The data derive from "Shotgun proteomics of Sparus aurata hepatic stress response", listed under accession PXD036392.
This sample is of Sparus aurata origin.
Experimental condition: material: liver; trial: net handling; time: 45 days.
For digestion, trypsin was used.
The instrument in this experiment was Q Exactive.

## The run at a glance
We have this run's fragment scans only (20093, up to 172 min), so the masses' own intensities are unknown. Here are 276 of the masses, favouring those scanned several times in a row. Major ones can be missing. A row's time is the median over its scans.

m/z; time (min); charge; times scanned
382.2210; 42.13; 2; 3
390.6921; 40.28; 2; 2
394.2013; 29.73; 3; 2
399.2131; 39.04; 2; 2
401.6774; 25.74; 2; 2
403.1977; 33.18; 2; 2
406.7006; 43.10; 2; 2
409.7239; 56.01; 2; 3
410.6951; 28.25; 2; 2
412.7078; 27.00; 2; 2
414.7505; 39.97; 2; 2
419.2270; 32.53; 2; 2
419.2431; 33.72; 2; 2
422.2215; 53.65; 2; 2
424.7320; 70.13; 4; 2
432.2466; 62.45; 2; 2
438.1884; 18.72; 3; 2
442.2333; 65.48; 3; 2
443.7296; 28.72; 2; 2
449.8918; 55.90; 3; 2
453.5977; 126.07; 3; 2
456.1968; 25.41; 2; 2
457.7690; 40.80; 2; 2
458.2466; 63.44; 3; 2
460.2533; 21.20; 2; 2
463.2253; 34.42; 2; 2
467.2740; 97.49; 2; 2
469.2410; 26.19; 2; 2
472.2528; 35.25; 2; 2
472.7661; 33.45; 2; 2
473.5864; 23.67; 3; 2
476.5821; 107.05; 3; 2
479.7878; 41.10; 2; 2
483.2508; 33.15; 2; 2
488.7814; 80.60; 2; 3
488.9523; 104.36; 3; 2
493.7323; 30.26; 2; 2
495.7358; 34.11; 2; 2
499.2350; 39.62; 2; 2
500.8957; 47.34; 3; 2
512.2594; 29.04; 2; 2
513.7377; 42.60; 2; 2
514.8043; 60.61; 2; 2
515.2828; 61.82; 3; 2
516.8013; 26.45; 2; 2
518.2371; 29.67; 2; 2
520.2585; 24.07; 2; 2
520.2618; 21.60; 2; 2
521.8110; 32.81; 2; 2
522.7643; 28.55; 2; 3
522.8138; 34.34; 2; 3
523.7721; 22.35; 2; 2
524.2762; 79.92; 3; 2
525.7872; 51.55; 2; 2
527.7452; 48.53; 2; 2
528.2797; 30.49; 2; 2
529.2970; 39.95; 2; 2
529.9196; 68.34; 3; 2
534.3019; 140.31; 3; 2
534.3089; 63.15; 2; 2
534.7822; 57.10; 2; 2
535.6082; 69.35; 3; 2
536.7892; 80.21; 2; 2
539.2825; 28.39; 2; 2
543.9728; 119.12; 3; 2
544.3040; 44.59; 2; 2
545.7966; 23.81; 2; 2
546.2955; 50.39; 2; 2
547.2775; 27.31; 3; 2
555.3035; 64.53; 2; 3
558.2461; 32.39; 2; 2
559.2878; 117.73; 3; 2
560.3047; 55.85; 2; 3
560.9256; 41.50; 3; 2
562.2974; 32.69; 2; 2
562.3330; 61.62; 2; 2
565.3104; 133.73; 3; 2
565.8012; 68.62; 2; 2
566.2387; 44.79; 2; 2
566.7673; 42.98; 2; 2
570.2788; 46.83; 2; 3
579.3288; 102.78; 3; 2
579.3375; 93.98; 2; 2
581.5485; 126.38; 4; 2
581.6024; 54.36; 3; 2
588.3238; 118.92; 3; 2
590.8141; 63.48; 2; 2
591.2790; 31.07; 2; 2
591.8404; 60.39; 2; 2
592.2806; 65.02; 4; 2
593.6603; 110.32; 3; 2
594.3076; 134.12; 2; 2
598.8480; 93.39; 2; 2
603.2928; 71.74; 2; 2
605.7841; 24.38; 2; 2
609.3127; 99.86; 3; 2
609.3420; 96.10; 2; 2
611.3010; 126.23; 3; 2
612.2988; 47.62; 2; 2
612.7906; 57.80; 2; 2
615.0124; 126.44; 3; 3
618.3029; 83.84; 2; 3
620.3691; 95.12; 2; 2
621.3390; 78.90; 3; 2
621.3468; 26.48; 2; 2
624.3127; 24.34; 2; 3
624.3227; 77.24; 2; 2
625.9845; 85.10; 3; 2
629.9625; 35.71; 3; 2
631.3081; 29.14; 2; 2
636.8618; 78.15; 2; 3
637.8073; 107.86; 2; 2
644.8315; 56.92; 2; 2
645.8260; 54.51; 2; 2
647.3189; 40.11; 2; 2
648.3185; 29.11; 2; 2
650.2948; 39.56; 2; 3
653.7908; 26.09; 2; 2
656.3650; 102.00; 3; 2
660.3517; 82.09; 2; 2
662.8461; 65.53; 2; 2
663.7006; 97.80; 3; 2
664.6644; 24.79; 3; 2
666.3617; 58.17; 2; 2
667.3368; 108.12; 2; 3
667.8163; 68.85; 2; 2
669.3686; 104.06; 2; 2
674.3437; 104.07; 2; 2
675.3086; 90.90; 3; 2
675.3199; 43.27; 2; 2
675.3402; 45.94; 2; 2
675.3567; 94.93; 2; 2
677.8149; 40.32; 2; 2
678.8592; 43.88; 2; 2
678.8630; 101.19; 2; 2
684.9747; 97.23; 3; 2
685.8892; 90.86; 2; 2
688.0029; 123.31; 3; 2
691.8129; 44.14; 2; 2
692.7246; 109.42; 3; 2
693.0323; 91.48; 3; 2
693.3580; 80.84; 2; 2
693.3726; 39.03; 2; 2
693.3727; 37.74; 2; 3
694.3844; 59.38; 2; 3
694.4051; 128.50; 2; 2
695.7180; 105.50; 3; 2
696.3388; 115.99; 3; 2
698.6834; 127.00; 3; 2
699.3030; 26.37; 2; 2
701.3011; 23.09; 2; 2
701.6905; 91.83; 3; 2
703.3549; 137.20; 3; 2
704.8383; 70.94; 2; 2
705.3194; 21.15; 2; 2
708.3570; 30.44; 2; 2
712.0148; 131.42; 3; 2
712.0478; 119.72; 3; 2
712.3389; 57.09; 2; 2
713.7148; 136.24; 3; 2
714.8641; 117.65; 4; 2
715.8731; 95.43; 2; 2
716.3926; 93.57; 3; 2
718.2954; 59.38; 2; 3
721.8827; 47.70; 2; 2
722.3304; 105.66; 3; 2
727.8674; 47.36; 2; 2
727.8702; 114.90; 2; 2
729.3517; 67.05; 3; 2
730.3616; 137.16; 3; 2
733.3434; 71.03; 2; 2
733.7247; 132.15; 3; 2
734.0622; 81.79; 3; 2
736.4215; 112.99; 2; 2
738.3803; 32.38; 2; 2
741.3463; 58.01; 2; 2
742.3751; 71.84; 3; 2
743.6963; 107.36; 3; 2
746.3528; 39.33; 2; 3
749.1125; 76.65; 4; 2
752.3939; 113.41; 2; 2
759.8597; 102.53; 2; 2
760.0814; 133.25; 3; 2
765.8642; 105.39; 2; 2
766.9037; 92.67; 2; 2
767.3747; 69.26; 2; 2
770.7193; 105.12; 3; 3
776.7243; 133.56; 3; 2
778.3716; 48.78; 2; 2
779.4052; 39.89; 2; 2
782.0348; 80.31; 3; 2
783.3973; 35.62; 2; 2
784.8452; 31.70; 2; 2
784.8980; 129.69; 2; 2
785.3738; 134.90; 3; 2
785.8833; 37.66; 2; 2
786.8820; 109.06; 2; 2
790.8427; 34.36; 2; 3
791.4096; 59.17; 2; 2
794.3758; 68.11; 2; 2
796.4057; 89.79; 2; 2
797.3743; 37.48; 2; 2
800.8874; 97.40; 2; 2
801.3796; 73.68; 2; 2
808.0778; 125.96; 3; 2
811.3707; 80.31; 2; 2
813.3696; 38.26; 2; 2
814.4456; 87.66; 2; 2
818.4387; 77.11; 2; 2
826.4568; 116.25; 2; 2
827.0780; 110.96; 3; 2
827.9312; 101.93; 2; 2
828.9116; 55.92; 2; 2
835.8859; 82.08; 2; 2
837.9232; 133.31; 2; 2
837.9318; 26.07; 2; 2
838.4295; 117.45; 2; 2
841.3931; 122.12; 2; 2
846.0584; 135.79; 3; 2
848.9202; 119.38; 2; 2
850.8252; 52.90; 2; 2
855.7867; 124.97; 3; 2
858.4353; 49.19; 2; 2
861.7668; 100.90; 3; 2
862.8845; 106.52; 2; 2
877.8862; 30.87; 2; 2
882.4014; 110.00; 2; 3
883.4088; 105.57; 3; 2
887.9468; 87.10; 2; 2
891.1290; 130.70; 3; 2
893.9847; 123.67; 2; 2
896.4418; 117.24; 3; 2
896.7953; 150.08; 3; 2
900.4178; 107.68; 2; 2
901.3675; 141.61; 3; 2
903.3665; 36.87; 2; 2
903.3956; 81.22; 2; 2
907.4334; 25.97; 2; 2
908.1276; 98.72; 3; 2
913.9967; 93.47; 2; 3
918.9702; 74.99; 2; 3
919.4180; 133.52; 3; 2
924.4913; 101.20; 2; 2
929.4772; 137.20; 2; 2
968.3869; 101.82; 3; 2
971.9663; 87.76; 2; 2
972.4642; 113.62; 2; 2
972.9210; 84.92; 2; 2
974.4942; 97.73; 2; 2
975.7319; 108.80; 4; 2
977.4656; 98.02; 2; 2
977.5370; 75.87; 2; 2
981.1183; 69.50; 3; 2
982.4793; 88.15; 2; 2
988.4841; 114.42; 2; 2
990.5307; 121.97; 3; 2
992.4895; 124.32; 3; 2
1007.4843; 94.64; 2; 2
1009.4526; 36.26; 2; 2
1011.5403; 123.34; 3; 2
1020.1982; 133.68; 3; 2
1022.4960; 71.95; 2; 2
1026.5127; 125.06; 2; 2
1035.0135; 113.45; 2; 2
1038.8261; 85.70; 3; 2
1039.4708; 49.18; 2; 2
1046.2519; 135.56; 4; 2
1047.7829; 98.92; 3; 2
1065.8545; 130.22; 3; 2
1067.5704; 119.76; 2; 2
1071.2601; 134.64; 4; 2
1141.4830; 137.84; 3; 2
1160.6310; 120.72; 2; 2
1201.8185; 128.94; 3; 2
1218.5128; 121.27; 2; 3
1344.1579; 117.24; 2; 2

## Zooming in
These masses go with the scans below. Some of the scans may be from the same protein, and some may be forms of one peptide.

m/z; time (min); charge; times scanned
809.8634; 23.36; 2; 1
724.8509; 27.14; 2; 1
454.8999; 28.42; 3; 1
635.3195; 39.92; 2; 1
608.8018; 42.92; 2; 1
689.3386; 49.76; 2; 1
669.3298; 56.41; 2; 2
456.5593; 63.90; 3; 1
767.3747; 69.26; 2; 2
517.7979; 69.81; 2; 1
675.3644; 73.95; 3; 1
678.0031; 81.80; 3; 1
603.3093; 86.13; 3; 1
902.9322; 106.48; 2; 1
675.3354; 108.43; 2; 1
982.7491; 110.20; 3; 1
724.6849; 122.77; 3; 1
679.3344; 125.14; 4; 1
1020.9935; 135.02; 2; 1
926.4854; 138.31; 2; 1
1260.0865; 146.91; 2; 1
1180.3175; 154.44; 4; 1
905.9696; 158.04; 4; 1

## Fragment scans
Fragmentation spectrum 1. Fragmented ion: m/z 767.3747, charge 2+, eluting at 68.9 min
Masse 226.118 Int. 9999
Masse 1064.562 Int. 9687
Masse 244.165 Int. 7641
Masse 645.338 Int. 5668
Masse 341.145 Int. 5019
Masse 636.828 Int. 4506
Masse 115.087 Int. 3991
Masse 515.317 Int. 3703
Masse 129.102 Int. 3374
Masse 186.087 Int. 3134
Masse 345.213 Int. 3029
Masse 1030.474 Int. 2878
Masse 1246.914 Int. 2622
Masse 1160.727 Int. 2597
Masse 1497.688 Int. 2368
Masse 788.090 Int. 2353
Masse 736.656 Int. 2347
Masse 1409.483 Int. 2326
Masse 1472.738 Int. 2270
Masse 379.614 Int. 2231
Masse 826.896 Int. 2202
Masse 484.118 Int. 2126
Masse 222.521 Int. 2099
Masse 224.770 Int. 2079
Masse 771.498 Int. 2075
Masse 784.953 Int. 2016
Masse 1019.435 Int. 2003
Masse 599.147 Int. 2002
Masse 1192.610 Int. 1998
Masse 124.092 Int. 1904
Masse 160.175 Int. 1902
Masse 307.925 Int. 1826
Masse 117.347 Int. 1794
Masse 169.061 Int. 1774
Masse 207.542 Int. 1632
Annotated peaks:
ion	m/z
y2	244.165
y3	345.213
y5	515.317
y10	1064.562
y11	1192.610
y12^2+	645.338
b9	1019.435
y1-18	129.102
y12-17^2+	636.828
internal DPQ	341.145
Top hit: EDPQN[Deamidated]GTYIGLTPK [0.85]
Protein: Lysosome membrane protein 2-like (LOC115592573, A0A671V3F1)

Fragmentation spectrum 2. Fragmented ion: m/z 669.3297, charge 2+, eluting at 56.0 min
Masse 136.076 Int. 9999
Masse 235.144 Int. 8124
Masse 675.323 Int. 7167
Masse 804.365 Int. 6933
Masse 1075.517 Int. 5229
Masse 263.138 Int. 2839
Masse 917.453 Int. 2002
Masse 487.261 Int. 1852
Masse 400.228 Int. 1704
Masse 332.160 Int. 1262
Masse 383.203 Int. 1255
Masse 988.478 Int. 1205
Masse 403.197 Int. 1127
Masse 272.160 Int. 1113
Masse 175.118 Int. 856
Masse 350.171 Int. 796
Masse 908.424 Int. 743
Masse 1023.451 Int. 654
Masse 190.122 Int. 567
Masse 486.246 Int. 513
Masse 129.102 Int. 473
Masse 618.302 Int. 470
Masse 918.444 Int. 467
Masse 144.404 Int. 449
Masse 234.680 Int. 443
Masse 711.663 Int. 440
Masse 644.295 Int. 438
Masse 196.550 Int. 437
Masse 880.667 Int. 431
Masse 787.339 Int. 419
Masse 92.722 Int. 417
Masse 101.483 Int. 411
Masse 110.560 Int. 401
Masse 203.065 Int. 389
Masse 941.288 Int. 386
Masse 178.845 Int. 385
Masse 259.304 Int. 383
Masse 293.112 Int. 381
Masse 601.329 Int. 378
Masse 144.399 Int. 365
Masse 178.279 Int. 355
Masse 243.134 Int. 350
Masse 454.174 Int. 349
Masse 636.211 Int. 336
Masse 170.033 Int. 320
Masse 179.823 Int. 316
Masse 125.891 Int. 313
Annotated peaks:
ion	m/z
y1	175.118
y3	400.228
y4	487.261
y5	618.302
y6	675.323
y7	804.365
y8	917.453
y9	988.478
y10	1075.517
b2	263.138
b3	350.171
y3-17	383.203
y7-17	787.339
b3-18	332.160
b4-18	403.197
a2	235.144
internal IE	243.134
internal SAI	272.160
imm(Y)	136.076
Top hit: YVSAIEGMSPQR [0.99]
Protein: Lysosome membrane protein 2-like (LOC115592573, A0A671V3F1)

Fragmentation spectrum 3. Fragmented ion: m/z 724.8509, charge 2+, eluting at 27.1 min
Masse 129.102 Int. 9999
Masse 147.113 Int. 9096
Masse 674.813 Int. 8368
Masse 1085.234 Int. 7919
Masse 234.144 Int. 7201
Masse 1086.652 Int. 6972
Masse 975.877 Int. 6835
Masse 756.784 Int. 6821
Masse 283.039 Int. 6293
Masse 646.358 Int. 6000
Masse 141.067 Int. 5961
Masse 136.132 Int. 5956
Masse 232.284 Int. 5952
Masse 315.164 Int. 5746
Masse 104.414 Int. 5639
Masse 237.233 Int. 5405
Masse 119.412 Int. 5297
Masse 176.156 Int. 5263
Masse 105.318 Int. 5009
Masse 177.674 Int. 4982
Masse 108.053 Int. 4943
Annotated peaks: none made
Top hit: no peptide assigned

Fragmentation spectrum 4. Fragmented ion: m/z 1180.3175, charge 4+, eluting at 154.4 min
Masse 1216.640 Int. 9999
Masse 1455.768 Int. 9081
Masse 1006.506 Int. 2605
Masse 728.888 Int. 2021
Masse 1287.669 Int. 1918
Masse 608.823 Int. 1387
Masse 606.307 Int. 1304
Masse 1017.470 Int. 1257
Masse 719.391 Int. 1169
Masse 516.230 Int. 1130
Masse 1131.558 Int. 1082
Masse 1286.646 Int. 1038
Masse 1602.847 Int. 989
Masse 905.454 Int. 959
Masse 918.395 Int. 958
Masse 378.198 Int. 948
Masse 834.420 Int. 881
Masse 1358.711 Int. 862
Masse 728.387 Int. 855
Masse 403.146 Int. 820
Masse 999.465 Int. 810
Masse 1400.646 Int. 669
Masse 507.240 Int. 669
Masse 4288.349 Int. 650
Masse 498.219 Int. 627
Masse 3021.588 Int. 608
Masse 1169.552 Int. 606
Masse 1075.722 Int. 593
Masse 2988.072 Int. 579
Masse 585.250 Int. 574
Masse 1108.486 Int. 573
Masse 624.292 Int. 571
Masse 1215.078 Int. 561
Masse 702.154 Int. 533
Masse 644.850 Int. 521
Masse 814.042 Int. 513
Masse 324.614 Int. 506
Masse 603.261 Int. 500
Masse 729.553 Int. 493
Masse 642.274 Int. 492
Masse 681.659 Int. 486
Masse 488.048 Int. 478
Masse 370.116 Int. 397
Annotated peaks: none made
Top hit: unassigned

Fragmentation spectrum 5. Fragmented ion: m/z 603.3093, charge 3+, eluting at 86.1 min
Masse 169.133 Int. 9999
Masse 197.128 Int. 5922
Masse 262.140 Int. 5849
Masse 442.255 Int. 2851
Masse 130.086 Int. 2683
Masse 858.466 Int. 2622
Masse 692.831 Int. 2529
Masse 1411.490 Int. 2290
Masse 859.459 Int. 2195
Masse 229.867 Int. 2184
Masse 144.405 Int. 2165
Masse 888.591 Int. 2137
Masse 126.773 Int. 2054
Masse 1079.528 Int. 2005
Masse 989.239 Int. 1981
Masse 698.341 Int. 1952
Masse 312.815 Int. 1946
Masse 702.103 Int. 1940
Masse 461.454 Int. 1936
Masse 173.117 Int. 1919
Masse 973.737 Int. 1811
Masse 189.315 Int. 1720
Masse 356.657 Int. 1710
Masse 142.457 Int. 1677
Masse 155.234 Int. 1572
Annotated peaks:
ion	m/z
y2	262.140
y6	698.341
y9	1079.528
y12^2+	692.831
y1-17	130.086
Top hit: GAPVVASFPHFHLADDK [0.90]
Protein: Lysosome membrane protein 2-like (LOC115592573, A0A671V3F1)

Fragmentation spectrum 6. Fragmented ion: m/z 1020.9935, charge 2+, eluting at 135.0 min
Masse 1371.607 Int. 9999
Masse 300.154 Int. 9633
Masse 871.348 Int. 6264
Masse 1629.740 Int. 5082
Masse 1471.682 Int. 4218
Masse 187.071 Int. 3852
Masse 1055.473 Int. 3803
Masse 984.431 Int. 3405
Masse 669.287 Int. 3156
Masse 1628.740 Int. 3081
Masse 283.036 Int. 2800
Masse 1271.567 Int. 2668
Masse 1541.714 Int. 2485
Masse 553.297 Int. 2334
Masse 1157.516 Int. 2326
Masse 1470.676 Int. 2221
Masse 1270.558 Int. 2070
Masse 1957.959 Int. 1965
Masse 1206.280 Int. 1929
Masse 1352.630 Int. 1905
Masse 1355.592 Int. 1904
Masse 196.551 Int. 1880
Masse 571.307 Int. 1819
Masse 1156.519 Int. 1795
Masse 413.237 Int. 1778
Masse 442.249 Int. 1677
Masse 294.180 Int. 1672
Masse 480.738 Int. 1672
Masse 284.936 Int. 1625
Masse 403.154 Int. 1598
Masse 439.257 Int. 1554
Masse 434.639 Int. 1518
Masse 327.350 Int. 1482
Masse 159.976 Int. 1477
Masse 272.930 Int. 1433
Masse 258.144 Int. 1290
Annotated peaks:
ion	m/z
y2	294.180
y5	669.287
y7	871.348
y8	984.431
y9	1055.473
y10	1156.519
y11	1270.558
y12	1371.607
y13	1470.676
y14	1541.714
y15	1628.740
b2	187.071
b3	300.154
b4	413.237
b6	571.307
b6-18	553.297
internal SAV	258.144
y10 13C	1157.516
y11 13C	1271.567
y15 13C	1629.740
Top hit: GELLSAVTNTALSDDEMFK [0.99]
Protein: Ribosome binding protein 1b (LOC115581698, A0A671V3Q8)

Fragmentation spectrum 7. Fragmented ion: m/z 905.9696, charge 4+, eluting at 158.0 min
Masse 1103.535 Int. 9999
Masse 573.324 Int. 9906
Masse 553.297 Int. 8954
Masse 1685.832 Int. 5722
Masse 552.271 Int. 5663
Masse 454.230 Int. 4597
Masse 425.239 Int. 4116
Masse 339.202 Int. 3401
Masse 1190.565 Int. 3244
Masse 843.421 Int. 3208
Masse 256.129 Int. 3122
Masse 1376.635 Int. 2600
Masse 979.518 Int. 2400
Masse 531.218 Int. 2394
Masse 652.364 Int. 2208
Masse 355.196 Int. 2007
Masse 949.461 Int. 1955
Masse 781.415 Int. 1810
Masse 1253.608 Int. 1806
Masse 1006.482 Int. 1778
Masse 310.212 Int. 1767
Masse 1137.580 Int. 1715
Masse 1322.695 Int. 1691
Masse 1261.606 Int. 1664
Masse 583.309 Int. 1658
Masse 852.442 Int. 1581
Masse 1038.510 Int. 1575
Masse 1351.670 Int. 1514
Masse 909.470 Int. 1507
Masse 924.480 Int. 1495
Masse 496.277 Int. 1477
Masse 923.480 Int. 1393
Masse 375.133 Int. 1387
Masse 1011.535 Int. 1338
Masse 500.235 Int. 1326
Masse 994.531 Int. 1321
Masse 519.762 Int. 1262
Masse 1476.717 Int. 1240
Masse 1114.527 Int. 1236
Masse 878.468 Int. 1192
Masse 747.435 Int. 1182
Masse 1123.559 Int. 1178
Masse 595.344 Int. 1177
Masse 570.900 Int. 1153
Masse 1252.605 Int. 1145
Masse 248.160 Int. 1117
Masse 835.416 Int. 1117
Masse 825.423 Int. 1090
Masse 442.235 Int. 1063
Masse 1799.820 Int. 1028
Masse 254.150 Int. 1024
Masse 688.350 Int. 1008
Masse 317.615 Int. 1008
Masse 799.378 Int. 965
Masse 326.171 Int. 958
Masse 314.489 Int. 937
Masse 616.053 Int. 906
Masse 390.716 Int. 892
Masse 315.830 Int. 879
Annotated peaks:
ion	m/z
y2	248.160
y5	573.324
y6	688.350
y7	835.416
y8	949.461
y9	1006.482
y10	1103.535
y10^2+	552.271
y11	1190.565
y12	1261.606
y13	1376.635
y16	1685.832
y16^2+	843.421
b5	454.230
b6	553.297
b7	652.364
b8	781.415
b9	852.442
b10	923.480
b12	1123.559
b13	1252.605
b14	1351.670
internal ASP	256.129
internal VPL	310.212
internal PEV	326.171
internal PAAV	339.202
internal PLVD	425.239
internal PLVDA	496.277
internal PGNFD	531.218
internal PLVDAS	583.309
b10 13C	924.480
Top hit: VDPAAVVEAAAEEVLVTATVPLVDASPGNFDPEVTK [0.99]
Protein: Ribosome binding protein 1b (LOC115581698, A0A671V3Q8)

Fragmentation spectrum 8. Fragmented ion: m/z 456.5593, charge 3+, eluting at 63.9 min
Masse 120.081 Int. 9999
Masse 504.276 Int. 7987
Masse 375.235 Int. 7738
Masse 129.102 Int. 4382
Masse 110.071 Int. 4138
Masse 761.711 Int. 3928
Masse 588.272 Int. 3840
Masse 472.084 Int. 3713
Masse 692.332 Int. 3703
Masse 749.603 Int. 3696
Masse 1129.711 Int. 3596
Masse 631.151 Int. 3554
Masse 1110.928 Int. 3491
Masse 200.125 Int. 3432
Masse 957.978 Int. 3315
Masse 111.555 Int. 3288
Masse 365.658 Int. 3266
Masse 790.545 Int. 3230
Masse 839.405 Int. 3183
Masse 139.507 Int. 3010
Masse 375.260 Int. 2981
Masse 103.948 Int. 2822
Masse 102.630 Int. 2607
Annotated peaks:
ion	m/z
y3	375.235
y4	504.276
y6	692.332
y7	839.405
b11-18^2+	588.272
imm(F)	120.081
Top hit: IGKDDFGMESLR [0.90]
Protein: Alpha-aminoadipic semialdehyde synthase, mitochondrial (AASS, A0A671V066)

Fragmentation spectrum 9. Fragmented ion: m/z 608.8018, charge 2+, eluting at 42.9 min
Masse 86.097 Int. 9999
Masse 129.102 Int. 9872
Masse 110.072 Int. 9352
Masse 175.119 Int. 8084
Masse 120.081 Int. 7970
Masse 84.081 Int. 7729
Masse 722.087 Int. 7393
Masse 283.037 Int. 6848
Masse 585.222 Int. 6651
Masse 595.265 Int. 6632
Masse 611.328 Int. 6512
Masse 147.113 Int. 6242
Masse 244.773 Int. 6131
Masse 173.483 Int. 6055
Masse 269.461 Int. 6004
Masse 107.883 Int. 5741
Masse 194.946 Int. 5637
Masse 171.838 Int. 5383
Annotated peaks: none made
Top hit: no confident match

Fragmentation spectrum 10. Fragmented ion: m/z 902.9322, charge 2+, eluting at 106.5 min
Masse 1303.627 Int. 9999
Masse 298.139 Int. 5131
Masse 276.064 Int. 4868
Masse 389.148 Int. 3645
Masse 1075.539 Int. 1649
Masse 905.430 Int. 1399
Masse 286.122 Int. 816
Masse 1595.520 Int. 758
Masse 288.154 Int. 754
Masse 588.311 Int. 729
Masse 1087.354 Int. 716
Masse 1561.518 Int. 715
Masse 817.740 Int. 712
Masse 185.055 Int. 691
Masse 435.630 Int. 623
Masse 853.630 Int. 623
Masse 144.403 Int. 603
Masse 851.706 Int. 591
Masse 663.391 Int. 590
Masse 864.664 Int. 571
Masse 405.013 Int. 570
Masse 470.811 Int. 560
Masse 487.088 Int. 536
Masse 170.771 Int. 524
Annotated peaks:
ion	m/z
y5	588.311
y8	905.430
y10	1075.539
y12	1303.627
b2	276.064
b3	389.148
internal PMG	286.122
Top hit: DC[Carbamidomethyl]IIPMGITSENVAER [0.90]
Protein: Acetyl-CoA acyltransferase 1 (ACAA1, A0A671VMM4)

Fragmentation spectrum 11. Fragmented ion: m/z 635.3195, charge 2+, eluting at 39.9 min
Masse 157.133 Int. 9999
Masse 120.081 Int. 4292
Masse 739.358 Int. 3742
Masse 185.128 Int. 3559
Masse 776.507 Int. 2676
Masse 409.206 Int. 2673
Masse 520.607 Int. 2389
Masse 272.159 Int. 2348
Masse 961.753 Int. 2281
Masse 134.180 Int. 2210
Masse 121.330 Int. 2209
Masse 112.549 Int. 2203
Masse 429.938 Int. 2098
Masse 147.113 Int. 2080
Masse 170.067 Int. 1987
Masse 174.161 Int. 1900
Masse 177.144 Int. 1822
Annotated peaks:
ion	m/z
y1	147.113
y3	409.206
y7	739.358
b2	185.128
b3	272.159
a2	157.133
imm(F)	120.081
Top hit: ALSSTASTAAFDK [0.90]
Protein: Selenocysteine-specific elongation factor (EEFSEC, A0A671W3T7)

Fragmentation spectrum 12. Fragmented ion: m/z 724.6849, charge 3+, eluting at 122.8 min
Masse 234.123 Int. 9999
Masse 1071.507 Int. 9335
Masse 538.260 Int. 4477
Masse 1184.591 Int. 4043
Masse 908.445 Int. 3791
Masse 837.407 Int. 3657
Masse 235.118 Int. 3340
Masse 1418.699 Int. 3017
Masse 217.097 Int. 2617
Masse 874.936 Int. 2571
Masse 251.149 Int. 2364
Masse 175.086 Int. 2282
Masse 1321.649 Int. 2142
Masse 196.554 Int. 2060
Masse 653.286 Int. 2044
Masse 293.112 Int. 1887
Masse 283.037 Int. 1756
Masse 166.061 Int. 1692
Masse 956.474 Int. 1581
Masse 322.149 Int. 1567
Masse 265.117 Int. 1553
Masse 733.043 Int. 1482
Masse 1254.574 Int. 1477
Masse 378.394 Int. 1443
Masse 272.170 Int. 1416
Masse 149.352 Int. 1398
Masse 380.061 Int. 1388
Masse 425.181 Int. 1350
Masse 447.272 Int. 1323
Annotated peaks:
ion	m/z
y4	538.260
y5	653.286
y7	837.407
y8	908.445
y9	1071.507
y10	1184.591
y11	1321.649
y12	1418.699
b3	425.181
a2	234.123
internal PH	235.118
internal HI	251.149
internal YE-28	265.117
internal YE	293.112
internal SPH	322.149
Top hit: NFYELSPHIYALADEAYR [0.99]
Protein: Unconventional myosin-Ib (MYO1B, A0A671UZT9)

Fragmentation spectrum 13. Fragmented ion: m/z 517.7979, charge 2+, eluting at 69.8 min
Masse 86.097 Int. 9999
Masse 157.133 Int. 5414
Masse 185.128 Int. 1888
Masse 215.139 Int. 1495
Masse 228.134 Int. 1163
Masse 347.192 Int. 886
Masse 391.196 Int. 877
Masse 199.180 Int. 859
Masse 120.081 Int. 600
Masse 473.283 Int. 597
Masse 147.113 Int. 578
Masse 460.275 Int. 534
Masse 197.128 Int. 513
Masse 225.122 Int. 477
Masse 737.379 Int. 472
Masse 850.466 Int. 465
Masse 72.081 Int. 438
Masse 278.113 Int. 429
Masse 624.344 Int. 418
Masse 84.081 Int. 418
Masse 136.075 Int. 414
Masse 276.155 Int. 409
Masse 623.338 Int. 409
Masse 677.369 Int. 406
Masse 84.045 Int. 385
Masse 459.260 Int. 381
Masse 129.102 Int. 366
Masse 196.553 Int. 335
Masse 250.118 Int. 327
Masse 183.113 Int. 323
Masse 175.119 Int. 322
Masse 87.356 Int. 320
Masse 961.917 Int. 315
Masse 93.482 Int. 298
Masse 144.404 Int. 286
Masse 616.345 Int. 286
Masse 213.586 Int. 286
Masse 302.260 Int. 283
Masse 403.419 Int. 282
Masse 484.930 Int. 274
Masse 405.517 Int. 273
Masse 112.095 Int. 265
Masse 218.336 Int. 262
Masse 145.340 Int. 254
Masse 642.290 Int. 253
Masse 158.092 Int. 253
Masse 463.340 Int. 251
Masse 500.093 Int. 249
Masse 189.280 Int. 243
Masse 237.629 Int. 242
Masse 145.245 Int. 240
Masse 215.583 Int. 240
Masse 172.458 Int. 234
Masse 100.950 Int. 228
Annotated peaks:
ion	m/z
y1	147.113
y2	276.155
y3	347.192
y4	460.275
y5	623.338
y6	737.379
y7	850.466
b2	185.128
y1-18	129.102
a2	157.133
internal LN	228.134
internal NY-28	250.118
internal NY	278.113
internal LNY	391.196
imm(E-18)	84.045
imm(K-17)	84.081
imm(L/I)	86.097
imm(Y)	136.075
Top hit: AILNYIAEK [0.99]
Protein: Glutathione S-transferase (LOC115596412, A0A671YM61)

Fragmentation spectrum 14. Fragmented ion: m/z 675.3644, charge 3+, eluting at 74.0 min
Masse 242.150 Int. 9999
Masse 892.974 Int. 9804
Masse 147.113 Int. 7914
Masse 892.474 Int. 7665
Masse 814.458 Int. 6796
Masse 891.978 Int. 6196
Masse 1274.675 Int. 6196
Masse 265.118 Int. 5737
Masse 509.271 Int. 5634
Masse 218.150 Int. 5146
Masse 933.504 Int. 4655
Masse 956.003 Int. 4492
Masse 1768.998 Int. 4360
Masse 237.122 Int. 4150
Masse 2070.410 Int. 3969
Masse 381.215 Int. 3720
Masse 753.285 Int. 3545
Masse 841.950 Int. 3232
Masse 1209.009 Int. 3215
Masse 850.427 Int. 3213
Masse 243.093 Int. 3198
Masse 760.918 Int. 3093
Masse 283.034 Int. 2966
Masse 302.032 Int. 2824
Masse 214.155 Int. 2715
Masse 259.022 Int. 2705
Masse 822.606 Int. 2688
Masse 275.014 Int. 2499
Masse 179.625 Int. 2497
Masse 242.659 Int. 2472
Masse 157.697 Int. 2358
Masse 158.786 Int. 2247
Annotated peaks:
ion	m/z
y1	147.113
y2	218.150
y3	381.215
y4	509.271
y8	933.504
y15^2+	891.978
y16^2+	956.003
b2	242.150
a2	214.155
y15^2+ 13C	892.474
y15^2+ 13C2	892.974
Top hit: IQTYLQSTRPIVDQYAK [0.90]
Protein: UMP-CMP kinase (CMPK1, A0A671WXY1)

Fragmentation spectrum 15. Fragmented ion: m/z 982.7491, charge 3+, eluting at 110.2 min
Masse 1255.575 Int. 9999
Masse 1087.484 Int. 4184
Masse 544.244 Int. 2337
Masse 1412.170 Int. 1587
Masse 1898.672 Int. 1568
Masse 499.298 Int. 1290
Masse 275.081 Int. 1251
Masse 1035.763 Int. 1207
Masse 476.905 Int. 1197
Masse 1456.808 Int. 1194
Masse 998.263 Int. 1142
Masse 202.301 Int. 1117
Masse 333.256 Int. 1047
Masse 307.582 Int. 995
Annotated peaks:
ion	m/z
y4	499.298
y9	1087.484
y9^2+	544.244
y11	1255.575
internal C[Carbamidomethyl]GG	275.081
Top hit: ADGC[Carbamidomethyl]TVESYSSFC[Carbamidomethyl]GGLPAPEC[Carbamidomethyl]SDNPLR [0.60]
Protein: Alpha-aminoadipic semialdehyde synthase, mitochondrial (AASS, A0A671V066), if the peptide is right

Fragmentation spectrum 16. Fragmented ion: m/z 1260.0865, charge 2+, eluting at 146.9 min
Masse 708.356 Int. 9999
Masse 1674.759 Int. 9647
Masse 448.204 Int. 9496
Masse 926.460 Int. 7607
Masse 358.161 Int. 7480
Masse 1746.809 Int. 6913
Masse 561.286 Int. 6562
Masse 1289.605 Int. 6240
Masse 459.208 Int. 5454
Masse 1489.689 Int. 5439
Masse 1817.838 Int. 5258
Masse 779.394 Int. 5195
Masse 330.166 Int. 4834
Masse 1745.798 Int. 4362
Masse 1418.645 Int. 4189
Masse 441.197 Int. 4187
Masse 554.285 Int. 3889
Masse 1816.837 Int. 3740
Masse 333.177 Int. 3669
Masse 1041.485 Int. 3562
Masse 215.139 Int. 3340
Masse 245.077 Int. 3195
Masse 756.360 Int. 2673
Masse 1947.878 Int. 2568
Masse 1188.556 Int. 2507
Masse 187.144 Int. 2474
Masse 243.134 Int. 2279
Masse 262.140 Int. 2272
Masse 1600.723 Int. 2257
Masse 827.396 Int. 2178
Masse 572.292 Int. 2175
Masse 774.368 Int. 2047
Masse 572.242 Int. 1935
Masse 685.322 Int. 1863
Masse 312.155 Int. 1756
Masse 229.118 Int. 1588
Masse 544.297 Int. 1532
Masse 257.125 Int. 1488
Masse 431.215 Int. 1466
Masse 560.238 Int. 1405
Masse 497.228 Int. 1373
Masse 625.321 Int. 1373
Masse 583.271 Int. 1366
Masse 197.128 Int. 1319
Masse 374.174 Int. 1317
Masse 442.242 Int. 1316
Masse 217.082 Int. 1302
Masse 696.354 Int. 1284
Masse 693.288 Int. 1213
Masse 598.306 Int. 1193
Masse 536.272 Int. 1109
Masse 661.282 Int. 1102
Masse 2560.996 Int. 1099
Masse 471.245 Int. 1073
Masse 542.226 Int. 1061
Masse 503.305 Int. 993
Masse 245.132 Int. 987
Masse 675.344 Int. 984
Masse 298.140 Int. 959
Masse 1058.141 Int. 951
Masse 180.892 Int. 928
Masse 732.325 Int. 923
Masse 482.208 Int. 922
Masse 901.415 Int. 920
Annotated peaks:
ion	m/z
y2	262.140
y3	333.177
y4	448.204
y5	561.286
y6	708.356
y7	779.394
y8	926.460
y9	1041.485
y10	1188.556
y11	1289.605
y12	1418.645
y13	1489.689
y15	1674.759
y16	1745.798
y17	1816.837
y18	1947.878
b2	215.139
b3	330.166
b4	459.208
b5	572.292
b7	774.368
y14-17	1600.723
b2-18	197.128
b3-18	312.155
b4-18	441.197
b5-18	554.285
b6-18	685.322
b7-18	756.360
b8-18	827.396
a2	187.144
a4	431.215
a5	544.297
internal DE-28	217.082
internal LD	229.118
internal EL	243.134
internal DE	245.077
internal LM	245.132
internal AGQ	257.125
internal LDE	358.161
internal ELM	374.174
internal LDEL	471.245
y16 13C	1746.809
y17 13C	1817.838
Top hit: TLDELMAAGQAETFDFAFIDADK [0.99]
Protein: Catechol-O-methyltransferase domain containing 1 (COMTD1, A0A671WL19)

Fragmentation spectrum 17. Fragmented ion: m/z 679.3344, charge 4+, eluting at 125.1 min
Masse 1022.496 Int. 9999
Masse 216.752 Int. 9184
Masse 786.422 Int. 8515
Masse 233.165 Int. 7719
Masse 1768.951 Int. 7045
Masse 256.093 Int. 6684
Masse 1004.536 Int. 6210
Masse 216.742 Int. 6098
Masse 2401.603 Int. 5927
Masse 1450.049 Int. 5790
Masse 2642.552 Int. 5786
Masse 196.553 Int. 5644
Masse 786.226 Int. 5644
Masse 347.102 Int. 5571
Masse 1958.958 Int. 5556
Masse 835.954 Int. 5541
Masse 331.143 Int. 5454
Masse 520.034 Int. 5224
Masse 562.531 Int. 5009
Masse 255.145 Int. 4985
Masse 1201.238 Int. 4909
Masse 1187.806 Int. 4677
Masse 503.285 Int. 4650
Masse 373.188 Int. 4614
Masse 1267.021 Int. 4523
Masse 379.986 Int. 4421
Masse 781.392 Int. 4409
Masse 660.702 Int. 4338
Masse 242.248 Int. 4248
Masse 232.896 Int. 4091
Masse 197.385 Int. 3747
Annotated peaks:
ion	m/z
y6	786.422
y8	1004.536
b3	331.143
y2-17	255.145
Top hit: IGC[Carbamidomethyl]EVIAASVDSHFSHFAWINTPR [0.60]
Protein: Peroxiredoxin-1 (PRDX1, A0A671UQR2), if the peptide is right

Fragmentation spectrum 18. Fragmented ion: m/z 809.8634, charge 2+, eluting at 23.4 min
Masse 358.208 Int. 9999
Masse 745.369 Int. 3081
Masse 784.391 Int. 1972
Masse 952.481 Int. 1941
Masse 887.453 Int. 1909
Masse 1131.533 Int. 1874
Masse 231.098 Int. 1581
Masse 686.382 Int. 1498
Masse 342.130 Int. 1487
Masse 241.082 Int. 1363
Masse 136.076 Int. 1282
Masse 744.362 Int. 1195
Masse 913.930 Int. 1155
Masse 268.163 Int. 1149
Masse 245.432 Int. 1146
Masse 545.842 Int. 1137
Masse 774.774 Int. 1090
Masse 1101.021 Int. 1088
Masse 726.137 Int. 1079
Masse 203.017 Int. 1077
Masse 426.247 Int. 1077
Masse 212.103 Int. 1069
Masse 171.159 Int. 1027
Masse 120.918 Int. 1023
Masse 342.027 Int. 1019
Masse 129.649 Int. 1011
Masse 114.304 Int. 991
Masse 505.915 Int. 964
Annotated peaks:
ion	m/z
y3	358.208
y6	686.382
y8	887.453
y10	1131.533
b2-18	241.082
b3-18	342.130
a2	231.098
internal PN	212.103
Top hit: EETGADESNTNLPNK [0.90]
Protein: Putative E3 ubiquitin-protein ligase UBR7 (ubr7, A0A671VVW6)

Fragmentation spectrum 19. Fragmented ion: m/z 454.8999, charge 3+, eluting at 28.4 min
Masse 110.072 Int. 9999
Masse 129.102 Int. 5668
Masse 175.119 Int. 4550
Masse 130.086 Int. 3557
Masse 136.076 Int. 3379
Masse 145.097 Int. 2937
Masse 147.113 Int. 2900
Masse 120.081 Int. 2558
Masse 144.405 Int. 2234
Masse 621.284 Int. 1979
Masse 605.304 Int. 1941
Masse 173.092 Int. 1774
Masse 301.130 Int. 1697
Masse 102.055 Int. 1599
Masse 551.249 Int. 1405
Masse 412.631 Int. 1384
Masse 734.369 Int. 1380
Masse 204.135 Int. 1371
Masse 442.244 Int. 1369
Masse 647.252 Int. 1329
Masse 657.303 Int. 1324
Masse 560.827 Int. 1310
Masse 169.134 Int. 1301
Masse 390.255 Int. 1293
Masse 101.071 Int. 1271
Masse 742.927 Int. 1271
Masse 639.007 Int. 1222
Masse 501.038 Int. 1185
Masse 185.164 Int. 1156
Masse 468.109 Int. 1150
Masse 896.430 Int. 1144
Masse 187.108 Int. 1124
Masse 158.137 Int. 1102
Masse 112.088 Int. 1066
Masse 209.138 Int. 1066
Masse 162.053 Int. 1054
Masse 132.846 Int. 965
Annotated peaks: none made
Top hit: no reliable match

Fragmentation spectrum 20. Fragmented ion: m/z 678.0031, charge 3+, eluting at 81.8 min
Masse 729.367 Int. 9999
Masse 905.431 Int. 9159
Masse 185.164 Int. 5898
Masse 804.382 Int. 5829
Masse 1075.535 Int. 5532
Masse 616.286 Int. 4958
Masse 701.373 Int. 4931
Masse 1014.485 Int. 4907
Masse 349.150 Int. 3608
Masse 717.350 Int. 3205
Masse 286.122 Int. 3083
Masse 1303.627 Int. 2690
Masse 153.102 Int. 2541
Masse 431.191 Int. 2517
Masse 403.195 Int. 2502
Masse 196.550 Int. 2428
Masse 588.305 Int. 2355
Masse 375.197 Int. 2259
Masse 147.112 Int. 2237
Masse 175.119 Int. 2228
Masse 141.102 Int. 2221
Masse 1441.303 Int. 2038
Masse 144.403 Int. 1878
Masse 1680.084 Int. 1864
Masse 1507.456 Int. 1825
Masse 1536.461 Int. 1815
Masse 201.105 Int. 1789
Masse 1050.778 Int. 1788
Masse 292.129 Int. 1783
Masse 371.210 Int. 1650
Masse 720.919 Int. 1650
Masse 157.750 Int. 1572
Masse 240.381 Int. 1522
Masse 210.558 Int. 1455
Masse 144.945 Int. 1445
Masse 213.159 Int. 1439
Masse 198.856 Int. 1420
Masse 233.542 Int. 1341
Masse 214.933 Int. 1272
Relative to scan 10, this peptide measures about 227.14 Da heavier. Shared peaks include scan 10's y5, y8, y10 and y12. Shifted by that mass: that scan's b3 to 616.286 (b5 here).
Annotated peaks:
ion	m/z
y1	175.119
y3	375.197
y5	588.305
y6	717.350
y7	804.382
y8	905.431
y10	1075.535
y12	1303.627
b5	616.286
b6	729.367
b9	1014.485
a6	701.373
internal PMG	286.122
Top hit: ARDC[Carbamidomethyl]IIPMGITSENVAER [0.99]
Protein: Acetyl-CoA acyltransferase 1 (ACAA1, A0A671VMM4)

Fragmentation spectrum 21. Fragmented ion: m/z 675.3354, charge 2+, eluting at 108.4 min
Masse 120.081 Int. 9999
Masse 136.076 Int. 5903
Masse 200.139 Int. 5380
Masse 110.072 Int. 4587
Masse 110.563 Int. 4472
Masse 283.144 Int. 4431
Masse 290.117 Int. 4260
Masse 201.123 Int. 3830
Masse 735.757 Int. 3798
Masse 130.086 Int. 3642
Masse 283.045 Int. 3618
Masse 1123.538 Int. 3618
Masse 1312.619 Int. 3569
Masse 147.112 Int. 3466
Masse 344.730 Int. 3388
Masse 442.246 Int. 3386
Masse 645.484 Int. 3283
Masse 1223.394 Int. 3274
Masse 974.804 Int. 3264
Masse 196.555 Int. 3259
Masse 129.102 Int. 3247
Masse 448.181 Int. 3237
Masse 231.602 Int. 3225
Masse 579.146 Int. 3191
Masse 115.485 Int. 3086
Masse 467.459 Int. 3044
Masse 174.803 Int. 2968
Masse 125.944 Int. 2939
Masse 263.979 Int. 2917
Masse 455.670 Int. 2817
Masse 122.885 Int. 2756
Annotated peaks: none made
Top hit: unassigned

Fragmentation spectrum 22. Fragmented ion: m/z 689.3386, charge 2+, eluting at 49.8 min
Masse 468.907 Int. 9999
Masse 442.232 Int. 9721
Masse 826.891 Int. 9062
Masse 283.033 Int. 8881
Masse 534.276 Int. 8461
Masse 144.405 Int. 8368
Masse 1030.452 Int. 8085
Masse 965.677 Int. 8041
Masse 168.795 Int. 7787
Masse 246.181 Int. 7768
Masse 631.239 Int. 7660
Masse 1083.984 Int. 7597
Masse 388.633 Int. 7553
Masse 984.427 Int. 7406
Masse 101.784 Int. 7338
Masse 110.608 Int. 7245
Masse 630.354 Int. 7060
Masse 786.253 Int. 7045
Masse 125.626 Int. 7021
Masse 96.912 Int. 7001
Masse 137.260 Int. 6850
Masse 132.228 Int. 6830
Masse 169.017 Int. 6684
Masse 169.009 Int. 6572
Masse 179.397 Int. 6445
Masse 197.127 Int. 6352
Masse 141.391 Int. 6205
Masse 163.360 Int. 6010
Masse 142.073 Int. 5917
Annotated peaks:
ion	m/z
b4	534.276
Top hit: C[Carbamidomethyl]IFIYFNC[Carbamidomethyl]IK [0.60]
Protein: Ubiquitin carboxyl-terminal hydrolase (USP10, A0A671XRC6), if the peptide is right

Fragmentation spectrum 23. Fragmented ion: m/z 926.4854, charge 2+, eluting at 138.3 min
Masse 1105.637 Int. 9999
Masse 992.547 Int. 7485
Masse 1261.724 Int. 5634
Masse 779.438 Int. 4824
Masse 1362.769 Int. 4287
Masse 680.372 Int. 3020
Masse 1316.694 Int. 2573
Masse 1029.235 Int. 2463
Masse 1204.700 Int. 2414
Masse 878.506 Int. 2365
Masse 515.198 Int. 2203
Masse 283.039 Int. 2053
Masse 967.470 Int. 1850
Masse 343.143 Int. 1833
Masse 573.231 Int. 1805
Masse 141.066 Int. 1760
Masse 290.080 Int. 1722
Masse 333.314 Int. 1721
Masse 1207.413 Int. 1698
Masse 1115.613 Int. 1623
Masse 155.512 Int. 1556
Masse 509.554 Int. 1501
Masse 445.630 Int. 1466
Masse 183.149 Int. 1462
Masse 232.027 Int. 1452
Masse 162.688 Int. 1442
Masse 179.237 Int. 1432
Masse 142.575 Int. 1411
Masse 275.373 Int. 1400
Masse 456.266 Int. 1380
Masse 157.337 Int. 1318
Annotated peaks:
ion	m/z
y6	680.372
y7	779.438
y8	878.506
y9	992.547
y10	1105.637
y11	1204.700
y12	1261.724
y13	1362.769
b3-18	343.143
b5-18	573.231
internal C[Carbamidomethyl]E	290.080
Top hit: LSC[Carbamidomethyl]ETGVINVVTALYGR [0.99]
Protein: SUEL-type lectin domain-containing protein (LOC115584335, A0A671U3B8)

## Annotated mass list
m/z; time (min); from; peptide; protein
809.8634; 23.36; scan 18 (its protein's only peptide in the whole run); EETGADESNTNLPNK; ubr7 (rests on one peptide)
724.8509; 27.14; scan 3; no label; -
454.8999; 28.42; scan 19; no label; -
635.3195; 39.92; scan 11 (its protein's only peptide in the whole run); ALSSTASTAAFDK; EEFSEC (rests on one peptide)
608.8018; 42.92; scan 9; no label; -
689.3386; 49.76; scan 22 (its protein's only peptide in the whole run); C[Carbamidomethyl]IFIYFNC[Carbamidomethyl]IK (uncertain); USP10, if the peptide is right (rests on one peptide)
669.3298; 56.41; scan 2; YVSAIEGMSPQR; Lysosome membrane protein 2-like (A0A671V3F1)
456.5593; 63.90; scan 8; IGKDDFGMESLR; AASS
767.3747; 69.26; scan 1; EDPQN[Deamidated]GTYIGLTPK; Lysosome membrane protein 2-like (A0A671V3F1)
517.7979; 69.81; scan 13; AILNYIAEK; Glutathione S-transferase (A0A671YM61)
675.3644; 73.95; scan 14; IQTYLQSTRPIVDQYAK; CMPK1
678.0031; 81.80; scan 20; ARDC[Carbamidomethyl]IIPMGITSENVAER; ACAA1
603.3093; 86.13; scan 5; GAPVVASFPHFHLADDK; Lysosome membrane protein 2-like (A0A671V3F1)
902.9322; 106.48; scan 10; DC[Carbamidomethyl]IIPMGITSENVAER; ACAA1
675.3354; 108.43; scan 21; no label; -
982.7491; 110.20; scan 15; ADGC[Carbamidomethyl]TVESYSSFC[Carbamidomethyl]GGLPAPEC[Carbamidomethyl]SDNPLR (uncertain); AASS, if the peptide is right
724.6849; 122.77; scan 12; NFYELSPHIYALADEAYR; MYO1B
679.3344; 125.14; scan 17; IGC[Carbamidomethyl]EVIAASVDSHFSHFAWINTPR (uncertain); PRDX1, if the peptide is right
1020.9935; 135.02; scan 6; GELLSAVTNTALSDDEMFK; Ribosome binding protein 1b (A0A671V3Q8)
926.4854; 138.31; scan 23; LSC[Carbamidomethyl]ETGVINVVTALYGR; SUEL-type lectin domain-containing protein (A0A671U3B8)
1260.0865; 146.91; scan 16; TLDELMAAGQAETFDFAFIDADK; COMTD1
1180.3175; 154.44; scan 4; no label; -
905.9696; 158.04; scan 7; VDPAAVVEAAAEEVLVTATVPLVDASPGNFDPEVTK; Ribosome binding protein 1b (A0A671V3Q8)

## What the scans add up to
- Scans 1, 2 and 5: 3 peptides of Lysosome membrane protein 2-like (LOC115592573, A0A671V3F1). These scans cover residues 337-365 and 501-514 of its 519 residues.
- Scans 6 and 7: 2 peptides of Ribosome binding protein 1b (LOC115581698, A0A671V3Q8). These scans cover residues 149-184 and 223-241 of its 762 residues.
- Scans 10 and 20: 2 peptides of Acetyl-CoA acyltransferase 1 (ACAA1, A0A671VMM4). These scans cover residues 172-189 of its 422 residues.